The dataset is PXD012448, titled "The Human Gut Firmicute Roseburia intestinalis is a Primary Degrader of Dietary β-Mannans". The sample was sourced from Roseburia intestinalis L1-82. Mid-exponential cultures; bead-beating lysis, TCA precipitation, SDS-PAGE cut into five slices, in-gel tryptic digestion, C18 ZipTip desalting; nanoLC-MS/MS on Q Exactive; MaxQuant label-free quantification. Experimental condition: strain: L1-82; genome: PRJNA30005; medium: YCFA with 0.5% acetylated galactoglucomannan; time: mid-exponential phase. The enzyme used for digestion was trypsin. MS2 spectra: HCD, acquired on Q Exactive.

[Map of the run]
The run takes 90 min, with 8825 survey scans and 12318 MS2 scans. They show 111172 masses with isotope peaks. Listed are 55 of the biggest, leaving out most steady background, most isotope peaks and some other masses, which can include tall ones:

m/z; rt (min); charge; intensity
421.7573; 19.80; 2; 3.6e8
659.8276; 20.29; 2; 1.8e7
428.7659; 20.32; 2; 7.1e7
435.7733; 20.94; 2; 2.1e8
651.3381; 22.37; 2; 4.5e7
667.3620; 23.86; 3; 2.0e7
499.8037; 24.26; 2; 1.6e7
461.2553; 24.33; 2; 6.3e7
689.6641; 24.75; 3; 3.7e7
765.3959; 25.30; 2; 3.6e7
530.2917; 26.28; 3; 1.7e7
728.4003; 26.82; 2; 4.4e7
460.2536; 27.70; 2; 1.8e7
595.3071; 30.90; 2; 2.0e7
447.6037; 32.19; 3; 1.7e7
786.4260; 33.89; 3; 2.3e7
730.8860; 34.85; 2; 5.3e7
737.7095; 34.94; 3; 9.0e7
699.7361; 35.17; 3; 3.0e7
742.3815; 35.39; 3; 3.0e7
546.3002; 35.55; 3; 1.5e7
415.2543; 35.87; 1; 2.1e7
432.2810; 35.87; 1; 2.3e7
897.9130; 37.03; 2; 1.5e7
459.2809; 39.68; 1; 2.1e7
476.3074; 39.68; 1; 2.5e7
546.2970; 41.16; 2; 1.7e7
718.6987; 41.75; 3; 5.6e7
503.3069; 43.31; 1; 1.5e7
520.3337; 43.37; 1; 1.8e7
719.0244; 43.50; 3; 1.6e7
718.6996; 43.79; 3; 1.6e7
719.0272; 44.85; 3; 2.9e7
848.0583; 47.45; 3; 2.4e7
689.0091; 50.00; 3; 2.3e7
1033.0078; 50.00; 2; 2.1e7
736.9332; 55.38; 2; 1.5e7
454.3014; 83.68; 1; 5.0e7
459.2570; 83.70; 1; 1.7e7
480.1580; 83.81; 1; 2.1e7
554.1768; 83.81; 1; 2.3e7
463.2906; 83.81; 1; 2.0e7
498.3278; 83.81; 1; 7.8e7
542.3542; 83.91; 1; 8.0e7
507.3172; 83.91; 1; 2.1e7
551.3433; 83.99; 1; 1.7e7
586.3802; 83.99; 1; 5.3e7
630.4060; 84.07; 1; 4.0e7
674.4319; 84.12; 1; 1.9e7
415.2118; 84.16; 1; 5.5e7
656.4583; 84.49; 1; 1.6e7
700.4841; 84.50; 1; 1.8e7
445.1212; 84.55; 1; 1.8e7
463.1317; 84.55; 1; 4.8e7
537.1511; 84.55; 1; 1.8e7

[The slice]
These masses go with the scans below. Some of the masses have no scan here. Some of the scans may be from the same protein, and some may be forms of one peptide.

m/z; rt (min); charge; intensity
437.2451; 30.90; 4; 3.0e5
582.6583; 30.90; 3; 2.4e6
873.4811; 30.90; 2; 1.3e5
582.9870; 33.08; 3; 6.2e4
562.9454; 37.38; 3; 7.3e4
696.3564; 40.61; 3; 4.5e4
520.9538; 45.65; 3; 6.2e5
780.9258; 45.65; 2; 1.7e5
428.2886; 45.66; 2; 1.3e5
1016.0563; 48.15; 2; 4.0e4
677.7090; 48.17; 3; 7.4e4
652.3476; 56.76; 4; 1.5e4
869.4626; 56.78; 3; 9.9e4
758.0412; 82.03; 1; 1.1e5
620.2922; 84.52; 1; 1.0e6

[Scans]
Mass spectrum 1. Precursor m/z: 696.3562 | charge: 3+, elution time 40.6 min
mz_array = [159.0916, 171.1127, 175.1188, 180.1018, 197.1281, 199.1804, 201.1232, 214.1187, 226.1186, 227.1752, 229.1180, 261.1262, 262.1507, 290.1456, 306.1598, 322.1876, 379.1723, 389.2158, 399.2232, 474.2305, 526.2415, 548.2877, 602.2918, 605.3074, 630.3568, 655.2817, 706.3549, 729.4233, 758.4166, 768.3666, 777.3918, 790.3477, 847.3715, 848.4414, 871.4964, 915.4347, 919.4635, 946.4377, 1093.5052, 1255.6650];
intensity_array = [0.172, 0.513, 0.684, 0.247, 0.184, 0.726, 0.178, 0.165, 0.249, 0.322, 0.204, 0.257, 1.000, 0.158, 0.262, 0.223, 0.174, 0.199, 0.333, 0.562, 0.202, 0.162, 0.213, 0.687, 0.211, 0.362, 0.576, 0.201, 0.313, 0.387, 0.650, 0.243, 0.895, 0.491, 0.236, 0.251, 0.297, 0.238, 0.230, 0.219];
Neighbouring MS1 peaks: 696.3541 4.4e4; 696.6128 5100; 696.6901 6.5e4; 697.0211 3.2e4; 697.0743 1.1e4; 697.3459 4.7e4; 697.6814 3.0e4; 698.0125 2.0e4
Assigned peaks:
- 175.1188: y(1) +R
- 262.1507: y(2) +S
- 474.2305: y(4) +PD
- 602.2918: y(5) +Q
- 790.3477: y(7) +GM
- 847.3715: y(8) +G
- 946.4377: y(9) +V
- 1093.5052: y(10) +F
- 227.1752: b(2) +IL
- 199.1804: a(2)
- 214.1187: internal VGG
- 379.1723: internal PSGH
- 526.2415: internal PSGHF
- 655.2817: internal PSGHFE
Assignment: ILPSGHFEIFVGGMQPDSR (prob. 0.99)
Protein: Glycosyl hydrolase family 3 C-terminal domain protein (xyl3A_2, C7GE50)

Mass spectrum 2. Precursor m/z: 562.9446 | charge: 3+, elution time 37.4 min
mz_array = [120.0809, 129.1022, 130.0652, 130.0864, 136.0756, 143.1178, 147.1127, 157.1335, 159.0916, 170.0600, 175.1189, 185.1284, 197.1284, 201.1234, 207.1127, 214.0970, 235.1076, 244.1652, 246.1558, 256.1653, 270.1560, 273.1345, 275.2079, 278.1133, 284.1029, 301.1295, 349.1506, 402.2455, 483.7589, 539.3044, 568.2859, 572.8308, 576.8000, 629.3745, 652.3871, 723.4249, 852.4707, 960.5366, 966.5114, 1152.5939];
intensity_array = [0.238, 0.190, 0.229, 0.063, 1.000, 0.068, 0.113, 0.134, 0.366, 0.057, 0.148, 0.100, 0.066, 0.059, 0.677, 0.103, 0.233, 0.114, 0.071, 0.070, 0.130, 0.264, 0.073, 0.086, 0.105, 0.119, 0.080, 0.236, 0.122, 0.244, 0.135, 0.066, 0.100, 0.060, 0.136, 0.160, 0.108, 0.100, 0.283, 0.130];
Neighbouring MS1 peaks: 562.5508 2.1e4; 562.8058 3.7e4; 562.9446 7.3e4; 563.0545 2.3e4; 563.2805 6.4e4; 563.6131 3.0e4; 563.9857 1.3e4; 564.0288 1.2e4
Assigned peaks:
- 175.1189: y(1) +R
- 246.1558: y(2) +A
- 402.2455: y(4) +GV
- 539.3044: y(5) +H
- 270.1560: y(5)^2+
- 652.3871: y(6) +L
- 723.4249: y(7) +A
- 852.4707: y(8) +E
- 966.5114: y(9) +N
- 483.7589: y(9)^2+
- 1152.5939: y(10) +W
- 576.8000: y(10)^2+
- 235.1076: b(2) +AY
- 349.1506: b(3) +N
- 568.2859: y(10)-17^2+
- 207.1127: a(2)
- 157.1335: internal AL-28
- 185.1284: internal AL
- 273.1345: internal NW-28
- 278.1133: internal YN
- 301.1295: internal NW
- 136.0756: immonium Y
- 159.0916: immonium W
Assignment: AYNWWNEALHGVAR (prob. 0.99)
Protein: Glycosyl hydrolase family 3 C-terminal domain protein (xyl3A_2, C7GE50)

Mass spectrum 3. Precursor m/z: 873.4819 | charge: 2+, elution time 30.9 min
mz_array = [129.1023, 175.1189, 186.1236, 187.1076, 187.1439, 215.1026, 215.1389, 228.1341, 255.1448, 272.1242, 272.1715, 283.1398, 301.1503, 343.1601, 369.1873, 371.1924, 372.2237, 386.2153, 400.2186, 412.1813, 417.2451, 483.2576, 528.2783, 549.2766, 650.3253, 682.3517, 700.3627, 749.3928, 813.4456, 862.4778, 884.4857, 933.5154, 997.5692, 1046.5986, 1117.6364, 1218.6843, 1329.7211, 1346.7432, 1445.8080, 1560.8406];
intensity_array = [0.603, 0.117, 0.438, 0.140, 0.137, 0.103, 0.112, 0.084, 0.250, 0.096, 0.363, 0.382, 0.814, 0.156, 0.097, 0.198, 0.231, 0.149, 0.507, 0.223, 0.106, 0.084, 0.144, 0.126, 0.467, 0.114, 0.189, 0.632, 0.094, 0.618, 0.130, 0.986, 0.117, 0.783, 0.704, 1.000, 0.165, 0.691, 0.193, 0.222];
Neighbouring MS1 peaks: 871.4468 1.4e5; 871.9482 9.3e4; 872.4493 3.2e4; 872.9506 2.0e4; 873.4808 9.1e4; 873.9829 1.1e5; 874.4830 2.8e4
Assigned peaks:
- 175.1189: y(1) +R
- 272.1715: y(2) +P
- 386.2153: y(3) +N
- 549.2766: y(4) +Y
- 650.3253: y(5) +T
- 749.3928: y(6) +V
- 862.4778: y(7) +I
- 933.5154: y(8) +A
- 1046.5986: y(9) +L
- 1117.6364: y(10) +A
- 1218.6843: y(11) +T
- 1346.7432: y(12) +Q
- 1445.8080: y(13) +V
- 1560.8406: y(14) +D
- 186.1236: b(2) +GK
- 301.1503: b(3) +D
- 400.2186: b(4) +V
- 528.2783: b(5) +Q
- 700.3627: b(7) +TA
- 813.4456: b(8) +L
- 884.4857: b(9) +A
- 997.5692: b(10) +I
- 255.1448: y(2)-17
- 369.1873: y(3)-17
- 1329.7211: y(12)-17
- 283.1398: b(3)-18
- 682.3517: b(7)-18
- 372.2237: a(4)
- 187.1076: internal DV-28
- 215.1026: internal DV
- 228.1341: internal VQ
- 343.1601: internal DVQ
Assignment: GKDVQTALAIVTYNPR (prob. 0.99)
Protein: Large ribosomal subunit protein uL22 (rplV, C7GD00)

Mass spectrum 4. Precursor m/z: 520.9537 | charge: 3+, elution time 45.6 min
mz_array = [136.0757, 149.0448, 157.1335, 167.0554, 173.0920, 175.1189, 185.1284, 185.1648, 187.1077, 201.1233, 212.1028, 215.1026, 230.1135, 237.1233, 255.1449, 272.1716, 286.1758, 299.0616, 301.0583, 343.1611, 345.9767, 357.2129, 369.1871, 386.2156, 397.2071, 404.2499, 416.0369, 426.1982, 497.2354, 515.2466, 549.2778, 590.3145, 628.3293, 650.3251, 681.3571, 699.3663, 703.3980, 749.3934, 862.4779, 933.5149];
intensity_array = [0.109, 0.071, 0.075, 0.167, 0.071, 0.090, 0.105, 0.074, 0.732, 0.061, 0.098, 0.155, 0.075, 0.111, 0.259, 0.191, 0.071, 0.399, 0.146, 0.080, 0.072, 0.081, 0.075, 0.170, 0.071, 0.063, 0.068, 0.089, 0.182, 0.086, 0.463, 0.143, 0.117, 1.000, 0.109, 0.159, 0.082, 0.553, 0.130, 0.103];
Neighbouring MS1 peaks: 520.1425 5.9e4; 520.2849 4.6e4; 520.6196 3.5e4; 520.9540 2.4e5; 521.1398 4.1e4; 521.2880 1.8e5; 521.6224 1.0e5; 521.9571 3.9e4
Compared with scan 3, the neutral mass is about 185.11 Da lighter. The peaks in common include that scan's y(1), y(2), y(3), y(4), y(5), y(6), y(7) and y(8). Shifted by that mass: that scan's b(4) to 215.1026 (b(2) here), b(5) to 343.1611 (b(3) here), b(7) to 515.2466 (b(5) here), b(8) to 628.3293 (b(6) here), b(9) to 699.3663 (b(7) here).
Assigned peaks:
- 175.1189: y(1) +R
- 272.1716: y(2) +P
- 386.2156: y(3) +N
- 549.2778: y(4) +Y
- 650.3251: y(5) +T
- 749.3934: y(6) +V
- 862.4779: y(7) +I
- 933.5149: y(8) +A
- 215.1026: b(2) +DV
- 343.1611: b(3) +Q
- 515.2466: b(5) +TA
- 628.3293: b(6) +L
- 699.3663: b(7) +A
- 255.1449: y(2)-17
- 369.1871: y(3)-17
- 426.1982: b(4)-18
- 497.2354: b(5)-18
- 681.3571: b(7)-18
- 187.1077: a(2)
- 157.1335: internal AL-28
- 173.0920: internal TA
- 185.1284: internal AL
- 201.1233: internal VT
- 212.1028: internal NP
- 230.1135: internal QT
- 286.1758: internal TAL
- 357.2129: internal TALA
- 136.0757: immonium Y
Assignment: DVQTALAIVTYNPR (prob. 0.99)
Protein: Large ribosomal subunit protein uL22 (rplV, C7GD00)

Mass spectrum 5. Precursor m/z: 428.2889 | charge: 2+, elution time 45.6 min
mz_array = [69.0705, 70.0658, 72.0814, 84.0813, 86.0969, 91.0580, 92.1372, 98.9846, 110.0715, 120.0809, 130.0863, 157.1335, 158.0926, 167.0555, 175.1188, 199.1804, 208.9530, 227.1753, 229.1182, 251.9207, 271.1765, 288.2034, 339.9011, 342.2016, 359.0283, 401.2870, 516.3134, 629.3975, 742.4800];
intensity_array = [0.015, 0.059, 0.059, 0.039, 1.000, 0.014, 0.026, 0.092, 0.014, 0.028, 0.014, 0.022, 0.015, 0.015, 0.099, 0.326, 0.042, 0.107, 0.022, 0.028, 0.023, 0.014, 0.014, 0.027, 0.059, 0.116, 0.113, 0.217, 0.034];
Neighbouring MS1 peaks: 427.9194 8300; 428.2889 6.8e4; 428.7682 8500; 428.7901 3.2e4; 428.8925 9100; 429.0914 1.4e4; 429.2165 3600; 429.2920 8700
Assigned peaks:
- 175.1188: y(1) +R
- 288.2034: y(2) +L
- 401.2870: y(3) +I
- 516.3134: y(4) +D
- 629.3975: y(5) +I
- 742.4800: y(6) +L
- 227.1753: b(2) +LL
- 158.0926: y(1)-17
- 271.1765: y(2)-17
- 199.1804: a(2)
- 229.1182: internal ID
- 342.2016: internal LID
- 86.0969: immonium L/I
Assignment: LLIDILR (prob. 0.98)
Protein: Glycosyl hydrolase family 3 C-terminal domain protein (xyl3A_2, C7GE50)

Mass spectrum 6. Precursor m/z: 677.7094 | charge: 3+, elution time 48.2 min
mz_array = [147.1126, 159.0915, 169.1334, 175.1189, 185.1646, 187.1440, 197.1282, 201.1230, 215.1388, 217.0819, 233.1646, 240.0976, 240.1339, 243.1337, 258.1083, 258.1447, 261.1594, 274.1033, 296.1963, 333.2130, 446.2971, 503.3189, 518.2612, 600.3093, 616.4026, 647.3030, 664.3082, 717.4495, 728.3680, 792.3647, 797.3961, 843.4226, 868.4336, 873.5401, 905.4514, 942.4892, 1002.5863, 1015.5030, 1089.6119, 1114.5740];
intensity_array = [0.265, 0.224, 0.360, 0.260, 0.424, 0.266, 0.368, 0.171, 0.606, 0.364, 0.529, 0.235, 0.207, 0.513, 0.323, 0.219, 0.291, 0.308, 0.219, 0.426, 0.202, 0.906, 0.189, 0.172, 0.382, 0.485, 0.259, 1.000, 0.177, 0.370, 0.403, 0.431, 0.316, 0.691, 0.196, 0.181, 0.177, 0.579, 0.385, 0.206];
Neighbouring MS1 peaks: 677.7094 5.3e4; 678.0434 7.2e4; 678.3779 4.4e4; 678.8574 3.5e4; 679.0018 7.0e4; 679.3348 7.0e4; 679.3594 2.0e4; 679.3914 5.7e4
Assigned peaks:
- 147.1126: y(1) +K
- 333.2130: y(3) +SV
- 446.2971: y(4) +L
- 503.3189: y(5) +G
- 616.4026: y(6) +I
- 717.4495: y(7) +T
- 873.5401: y(9) +GV
- 1002.5863: y(10) +E
- 1089.6119: y(11) +S
- 261.1594: b(2) +FL
- 518.2612: b(4) +EQ
- 647.3030: b(5) +E
- 843.4226: b(7) +PV
- 942.4892: b(8) +V
- 215.1388: y(4)-17^2+
- 233.1646: a(2)
- 169.1334: internal PV-28
- 197.1282: internal PV
- 201.1230: internal VT
- 217.0819: internal SE
- 240.0976: internal EQ-18
- 240.1339: internal GVT-18
- 243.1337: internal LE
- 258.1083: internal EQ
- 258.1447: internal GVT
- 274.1033: internal SEG
- 296.1963: internal PVV
Assignment: FLEQEPVVSEGVTIGLSVK (prob. 0.99)
Protein: Glycosyl hydrolase family 3 C-terminal domain protein (xyl3A_2, C7GE50)

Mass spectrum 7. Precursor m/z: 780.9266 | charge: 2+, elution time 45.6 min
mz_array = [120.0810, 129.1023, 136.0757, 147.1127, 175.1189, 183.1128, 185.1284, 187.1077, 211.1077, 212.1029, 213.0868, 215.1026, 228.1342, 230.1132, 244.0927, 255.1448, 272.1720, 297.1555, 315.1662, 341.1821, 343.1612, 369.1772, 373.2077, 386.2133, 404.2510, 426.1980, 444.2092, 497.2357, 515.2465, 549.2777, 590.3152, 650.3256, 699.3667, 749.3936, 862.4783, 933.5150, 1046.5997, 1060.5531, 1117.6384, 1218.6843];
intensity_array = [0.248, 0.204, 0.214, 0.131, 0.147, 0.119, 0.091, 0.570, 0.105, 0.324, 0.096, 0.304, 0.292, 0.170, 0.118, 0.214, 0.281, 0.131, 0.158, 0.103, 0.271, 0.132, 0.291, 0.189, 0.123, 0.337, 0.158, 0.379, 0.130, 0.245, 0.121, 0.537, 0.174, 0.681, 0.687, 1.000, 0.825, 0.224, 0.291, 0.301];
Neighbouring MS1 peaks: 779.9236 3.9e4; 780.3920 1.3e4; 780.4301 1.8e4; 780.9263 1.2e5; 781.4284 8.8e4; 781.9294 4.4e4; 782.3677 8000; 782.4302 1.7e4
The same neutral mass as scan 4, in a different charge state and at about the same time. Recurring here: scan 4's y(1), y(2), y(3), y(4), y(5), y(6), y(7) and y(8).
Assigned peaks:
- 175.1189: y(1) +R
- 272.1720: y(2) +P
- 386.2133: y(3) +N
- 549.2777: y(4) +Y
- 650.3256: y(5) +T
- 749.3936: y(6) +V
- 862.4783: y(7) +I
- 933.5150: y(8) +A
- 1046.5997: y(9) +L
- 1117.6384: y(10) +A
- 1218.6843: y(11) +T
- 215.1026: b(2) +DV
- 343.1612: b(3) +Q
- 444.2092: b(4) +T
- 515.2465: b(5) +A
- 699.3667: b(7) +LA
- 255.1448: y(2)-17
- 426.1980: b(4)-18
- 497.2357: b(5)-18
- 187.1077: a(2)
- 315.1662: a(3)
- 185.1284: internal AL
- 212.1029: internal NP
- 228.1342: internal VQ
- 230.1132: internal QT
- 136.0757: immonium Y
Assignment: DVQTALAIVTYNPR (prob. 0.99)
Protein: Large ribosomal subunit protein uL22 (rplV, C7GD00)

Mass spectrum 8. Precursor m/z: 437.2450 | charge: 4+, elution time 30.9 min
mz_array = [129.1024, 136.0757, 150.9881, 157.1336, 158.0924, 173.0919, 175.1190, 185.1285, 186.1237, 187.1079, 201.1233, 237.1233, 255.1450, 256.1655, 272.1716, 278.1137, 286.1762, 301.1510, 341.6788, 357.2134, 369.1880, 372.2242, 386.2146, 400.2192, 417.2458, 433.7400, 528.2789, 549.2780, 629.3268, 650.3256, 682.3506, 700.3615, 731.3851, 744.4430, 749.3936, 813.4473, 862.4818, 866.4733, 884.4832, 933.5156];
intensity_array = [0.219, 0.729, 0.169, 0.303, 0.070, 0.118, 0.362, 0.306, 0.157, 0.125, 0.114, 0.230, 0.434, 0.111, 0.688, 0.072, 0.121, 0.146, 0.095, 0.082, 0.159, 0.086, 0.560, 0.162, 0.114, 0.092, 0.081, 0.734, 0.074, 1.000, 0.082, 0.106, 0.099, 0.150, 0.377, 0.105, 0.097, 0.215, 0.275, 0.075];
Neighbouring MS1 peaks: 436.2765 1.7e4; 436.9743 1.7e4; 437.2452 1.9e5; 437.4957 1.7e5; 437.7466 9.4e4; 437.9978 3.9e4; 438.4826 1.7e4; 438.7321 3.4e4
The same neutral mass as scan 3, at another charge and at about the same time. The peaks in common include scan 3's y(1), y(2), y(3), y(4), y(5), y(6), y(7) and y(8).
Assigned peaks:
- 175.1190: y(1) +R
- 272.1716: y(2) +P
- 386.2146: y(3) +N
- 549.2780: y(4) +Y
- 650.3256: y(5) +T
- 749.3936: y(6) +V
- 862.4818: y(7) +I
- 933.5156: y(8) +A
- 186.1237: b(2) +GK
- 301.1510: b(3) +D
- 400.2192: b(4) +V
- 528.2789: b(5) +Q
- 629.3268: b(6) +T
- 700.3615: b(7) +A
- 813.4473: b(8) +L
- 884.4832: b(9) +A
- 158.0924: y(1)-17
- 255.1450: y(2)-17
- 369.1880: y(3)-17
- 731.3851: y(6)-18
- 682.3506: b(7)-18
- 341.6788: b(7)-18^2+
- 866.4733: b(9)-18
- 433.7400: b(9)-18^2+
- 372.2242: a(4)
- 157.1336: internal AL-28
- 173.0919: internal TA
- 185.1285: internal AL
- 201.1233: internal VT
- 256.1655: internal ALA
- 278.1137: internal YN
- 286.1762: internal TAL
- 357.2134: internal TALA
- 136.0757: immonium Y
Assignment: GKDVQTALAIVTYNPR (prob. 0.99)
Protein: Large ribosomal subunit protein uL22 (rplV, C7GD00)

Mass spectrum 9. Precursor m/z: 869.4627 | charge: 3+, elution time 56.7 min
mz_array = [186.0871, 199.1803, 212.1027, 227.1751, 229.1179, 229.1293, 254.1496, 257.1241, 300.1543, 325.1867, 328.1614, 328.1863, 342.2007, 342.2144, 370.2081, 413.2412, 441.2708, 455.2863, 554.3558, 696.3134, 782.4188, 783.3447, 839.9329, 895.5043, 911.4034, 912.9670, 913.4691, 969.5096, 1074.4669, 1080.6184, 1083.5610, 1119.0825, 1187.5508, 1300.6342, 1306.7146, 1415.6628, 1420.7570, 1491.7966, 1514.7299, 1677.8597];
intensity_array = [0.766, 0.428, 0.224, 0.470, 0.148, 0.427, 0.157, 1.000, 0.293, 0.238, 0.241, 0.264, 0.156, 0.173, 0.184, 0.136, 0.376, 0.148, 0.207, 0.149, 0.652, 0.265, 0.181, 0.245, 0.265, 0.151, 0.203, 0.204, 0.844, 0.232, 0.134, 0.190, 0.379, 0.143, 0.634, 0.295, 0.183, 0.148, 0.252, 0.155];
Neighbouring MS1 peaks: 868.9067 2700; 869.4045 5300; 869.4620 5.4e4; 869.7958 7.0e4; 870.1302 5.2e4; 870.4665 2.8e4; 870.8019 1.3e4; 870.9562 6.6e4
Assigned peaks:
- 782.4188: y(6)
- 895.5043: y(7) +L
- 1080.6184: y(9) +GK
- 1306.7146: y(11) +PE
- 1420.7570: y(12) +N
- 1491.7966: y(13) +A
- 1677.8597: y(15) +GE
- 969.5096: y(17)^2+ +LF
- 1083.5610: y(19)^2+ +DI
- 1119.0825: y(20)^2+ +A
- 186.0871: b(3) +GGA
- 257.1241: b(4) +A
- 370.2081: b(5) +I
- 229.1293: a(4)
- 342.2144: a(5)
- 199.1803: internal IL-28
- 212.1027: internal NP
- 227.1751: internal IL
- 229.1179: internal DI
- 300.1543: internal IAD
- 342.2007: internal DIL
- 413.2412: internal IADI
Assignment: GGAAIADILFGEANPEGKLPVTFYR (prob. 0.99)
Protein: Glycosyl hydrolase family 3 C-terminal domain protein (xyl3A_2, C7GE50)

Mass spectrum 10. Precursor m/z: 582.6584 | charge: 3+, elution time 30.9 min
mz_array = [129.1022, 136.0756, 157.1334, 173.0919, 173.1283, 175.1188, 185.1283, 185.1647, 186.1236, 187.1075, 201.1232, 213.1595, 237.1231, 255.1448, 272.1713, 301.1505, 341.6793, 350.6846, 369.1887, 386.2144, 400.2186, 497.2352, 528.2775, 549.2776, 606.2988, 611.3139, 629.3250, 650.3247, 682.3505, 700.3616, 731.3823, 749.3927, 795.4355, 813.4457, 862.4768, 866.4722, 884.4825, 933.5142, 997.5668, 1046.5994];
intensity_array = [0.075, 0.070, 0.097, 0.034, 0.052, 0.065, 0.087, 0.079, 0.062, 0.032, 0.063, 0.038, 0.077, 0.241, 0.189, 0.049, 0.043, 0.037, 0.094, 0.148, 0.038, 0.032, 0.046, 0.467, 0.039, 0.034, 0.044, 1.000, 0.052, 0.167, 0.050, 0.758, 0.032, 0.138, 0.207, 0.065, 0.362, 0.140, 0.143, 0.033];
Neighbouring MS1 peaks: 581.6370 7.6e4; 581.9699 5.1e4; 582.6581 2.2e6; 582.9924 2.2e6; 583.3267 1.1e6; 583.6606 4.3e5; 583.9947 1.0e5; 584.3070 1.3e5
The same neutral mass as scan 8, in a different charge state and at about the same time. The peaks in common include that scan's y(1), y(2), y(3), y(4), y(5), y(6), y(7) and y(8).
Assigned peaks:
- 175.1188: y(1) +R
- 272.1713: y(2) +P
- 386.2144: y(3) +N
- 549.2776: y(4) +Y
- 650.3247: y(5) +T
- 749.3927: y(6) +V
- 862.4768: y(7) +I
- 933.5142: y(8) +A
- 1046.5994: y(9) +L
- 186.1236: b(2) +GK
- 301.1505: b(3) +D
- 400.2186: b(4) +V
- 528.2775: b(5) +Q
- 629.3250: b(6) +T
- 700.3616: b(7) +A
- 350.6846: b(7)^2+
- 813.4457: b(8) +L
- 884.4825: b(9) +A
- 997.5668: b(10) +I
- 255.1448: y(2)-17
- 369.1887: y(3)-17
- 731.3823: y(6)-18
- 611.3139: b(6)-18
- 682.3505: b(7)-18
- 341.6793: b(7)-18^2+
- 795.4355: b(8)-18
- 866.4722: b(9)-18
- 157.1334: internal AL-28
- 173.0919: internal TA
- 173.1283: internal VT-28
- 185.1283: internal AL
- 185.1647: internal IV-28
- 201.1232: internal VT
- 213.1595: internal IV
- 136.0756: immonium Y
Assignment: GKDVQTALAIVTYNPR (prob. 0.99)
Protein: Large ribosomal subunit protein uL22 (rplV, C7GD00)

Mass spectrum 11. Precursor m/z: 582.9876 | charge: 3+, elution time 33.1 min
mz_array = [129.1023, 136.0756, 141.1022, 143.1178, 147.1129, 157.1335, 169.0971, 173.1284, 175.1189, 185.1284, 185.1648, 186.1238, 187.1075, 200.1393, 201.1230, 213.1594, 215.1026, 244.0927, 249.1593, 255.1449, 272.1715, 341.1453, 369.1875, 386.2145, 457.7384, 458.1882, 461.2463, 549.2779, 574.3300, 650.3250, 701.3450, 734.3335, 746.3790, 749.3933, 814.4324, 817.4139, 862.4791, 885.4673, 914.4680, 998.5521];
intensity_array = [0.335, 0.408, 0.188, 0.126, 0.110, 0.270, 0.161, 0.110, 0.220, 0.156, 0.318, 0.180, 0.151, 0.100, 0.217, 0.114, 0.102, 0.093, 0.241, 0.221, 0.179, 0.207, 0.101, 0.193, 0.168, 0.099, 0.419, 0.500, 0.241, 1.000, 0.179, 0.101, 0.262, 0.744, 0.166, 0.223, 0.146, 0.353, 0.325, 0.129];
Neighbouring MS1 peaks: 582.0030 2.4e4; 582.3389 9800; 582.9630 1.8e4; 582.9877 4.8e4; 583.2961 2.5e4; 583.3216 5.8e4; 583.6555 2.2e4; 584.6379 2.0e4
Against scan 10, the neutral mass is about 0.99 Da heavier. Recurring here: scan 10's b(2), y(1), y(2), y(3), y(4), y(5), y(6) and y(7). Shifted by that mass: scan 10's b(7) to 701.3450, b(8) to 814.4324, b(9) to 885.4673, b(10) to 998.5521.
Assigned peaks:
- 175.1189: y(1) +R
- 272.1715: y(2) +P
- 386.2145: y(3) +N
- 549.2779: y(4) +Y
- 650.3250: y(5) +T
- 749.3933: y(6) +V
- 862.4791: y(7) +I
- 186.1238: b(2) +GK
- 701.3450: b(7)
- 814.4324: b(8) +L
- 885.4673: b(9) +A
- 998.5521: b(10) +I
- 255.1449: y(2)-17
- 369.1875: y(3)-17
- 169.0971: b(2)-17
- 157.1335: internal AL-28
- 173.1284: internal VT-28
- 185.1284: internal AL
- 185.1648: internal IV-28
- 187.1075: internal DV-28
- 201.1230: internal VT
- 213.1594: internal IV
- 215.1026: internal DV
- 136.0756: immonium Y
Assignment: GKDVQ(deam)TALAIVTYNPR (prob. 0.90)
Protein: Large ribosomal subunit protein uL22 (rplV, C7GD00)

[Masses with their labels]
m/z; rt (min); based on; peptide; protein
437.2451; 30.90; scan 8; GKDVQTALAIVTYNPR; rplV
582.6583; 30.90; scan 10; GKDVQTALAIVTYNPR; rplV
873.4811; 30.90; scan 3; GKDVQTALAIVTYNPR; rplV
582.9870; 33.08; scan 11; GKDVQ(deam)TALAIVTYNPR; rplV
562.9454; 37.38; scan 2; AYNWWNEALHGVAR; Glycosyl hydrolase family 3 C-terminal domain protein (C7GE50)
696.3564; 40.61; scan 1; ILPSGHFEIFVGGMQPDSR; Glycosyl hydrolase family 3 C-terminal domain protein (C7GE50)
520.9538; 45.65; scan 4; DVQTALAIVTYNPR; rplV
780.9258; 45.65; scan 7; DVQTALAIVTYNPR; rplV
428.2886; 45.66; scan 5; LLIDILR; Glycosyl hydrolase family 3 C-terminal domain protein (C7GE50)
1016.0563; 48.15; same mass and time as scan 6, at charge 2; FLEQEPVVSEGVTIGLSVK; Glycosyl hydrolase family 3 C-terminal domain protein (C7GE50)
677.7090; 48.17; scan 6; FLEQEPVVSEGVTIGLSVK; Glycosyl hydrolase family 3 C-terminal domain protein (C7GE50)
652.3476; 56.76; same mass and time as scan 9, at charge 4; GGAAIADILFGEANPEGKLPVTFYR; Glycosyl hydrolase family 3 C-terminal domain protein (C7GE50)
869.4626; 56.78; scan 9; GGAAIADILFGEANPEGKLPVTFYR; Glycosyl hydrolase family 3 C-terminal domain protein (C7GE50)
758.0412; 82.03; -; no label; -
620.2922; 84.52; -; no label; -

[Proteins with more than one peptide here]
- Scans 1, 2, 5, 6 and 9: 5 peptides of Glycosyl hydrolase family 3 C-terminal domain protein (xyl3A_2, C7GE50). These scans cover residues 47-60, 229-235, 529-553, 598-616 and 678-696 of its 710 residues.
- Scans 3, 4, 7, 8, 10 and 11: 2 peptides of Large ribosomal subunit protein uL22 (rplV, C7GD00). These scans cover residues 44-59 of its 128 residues.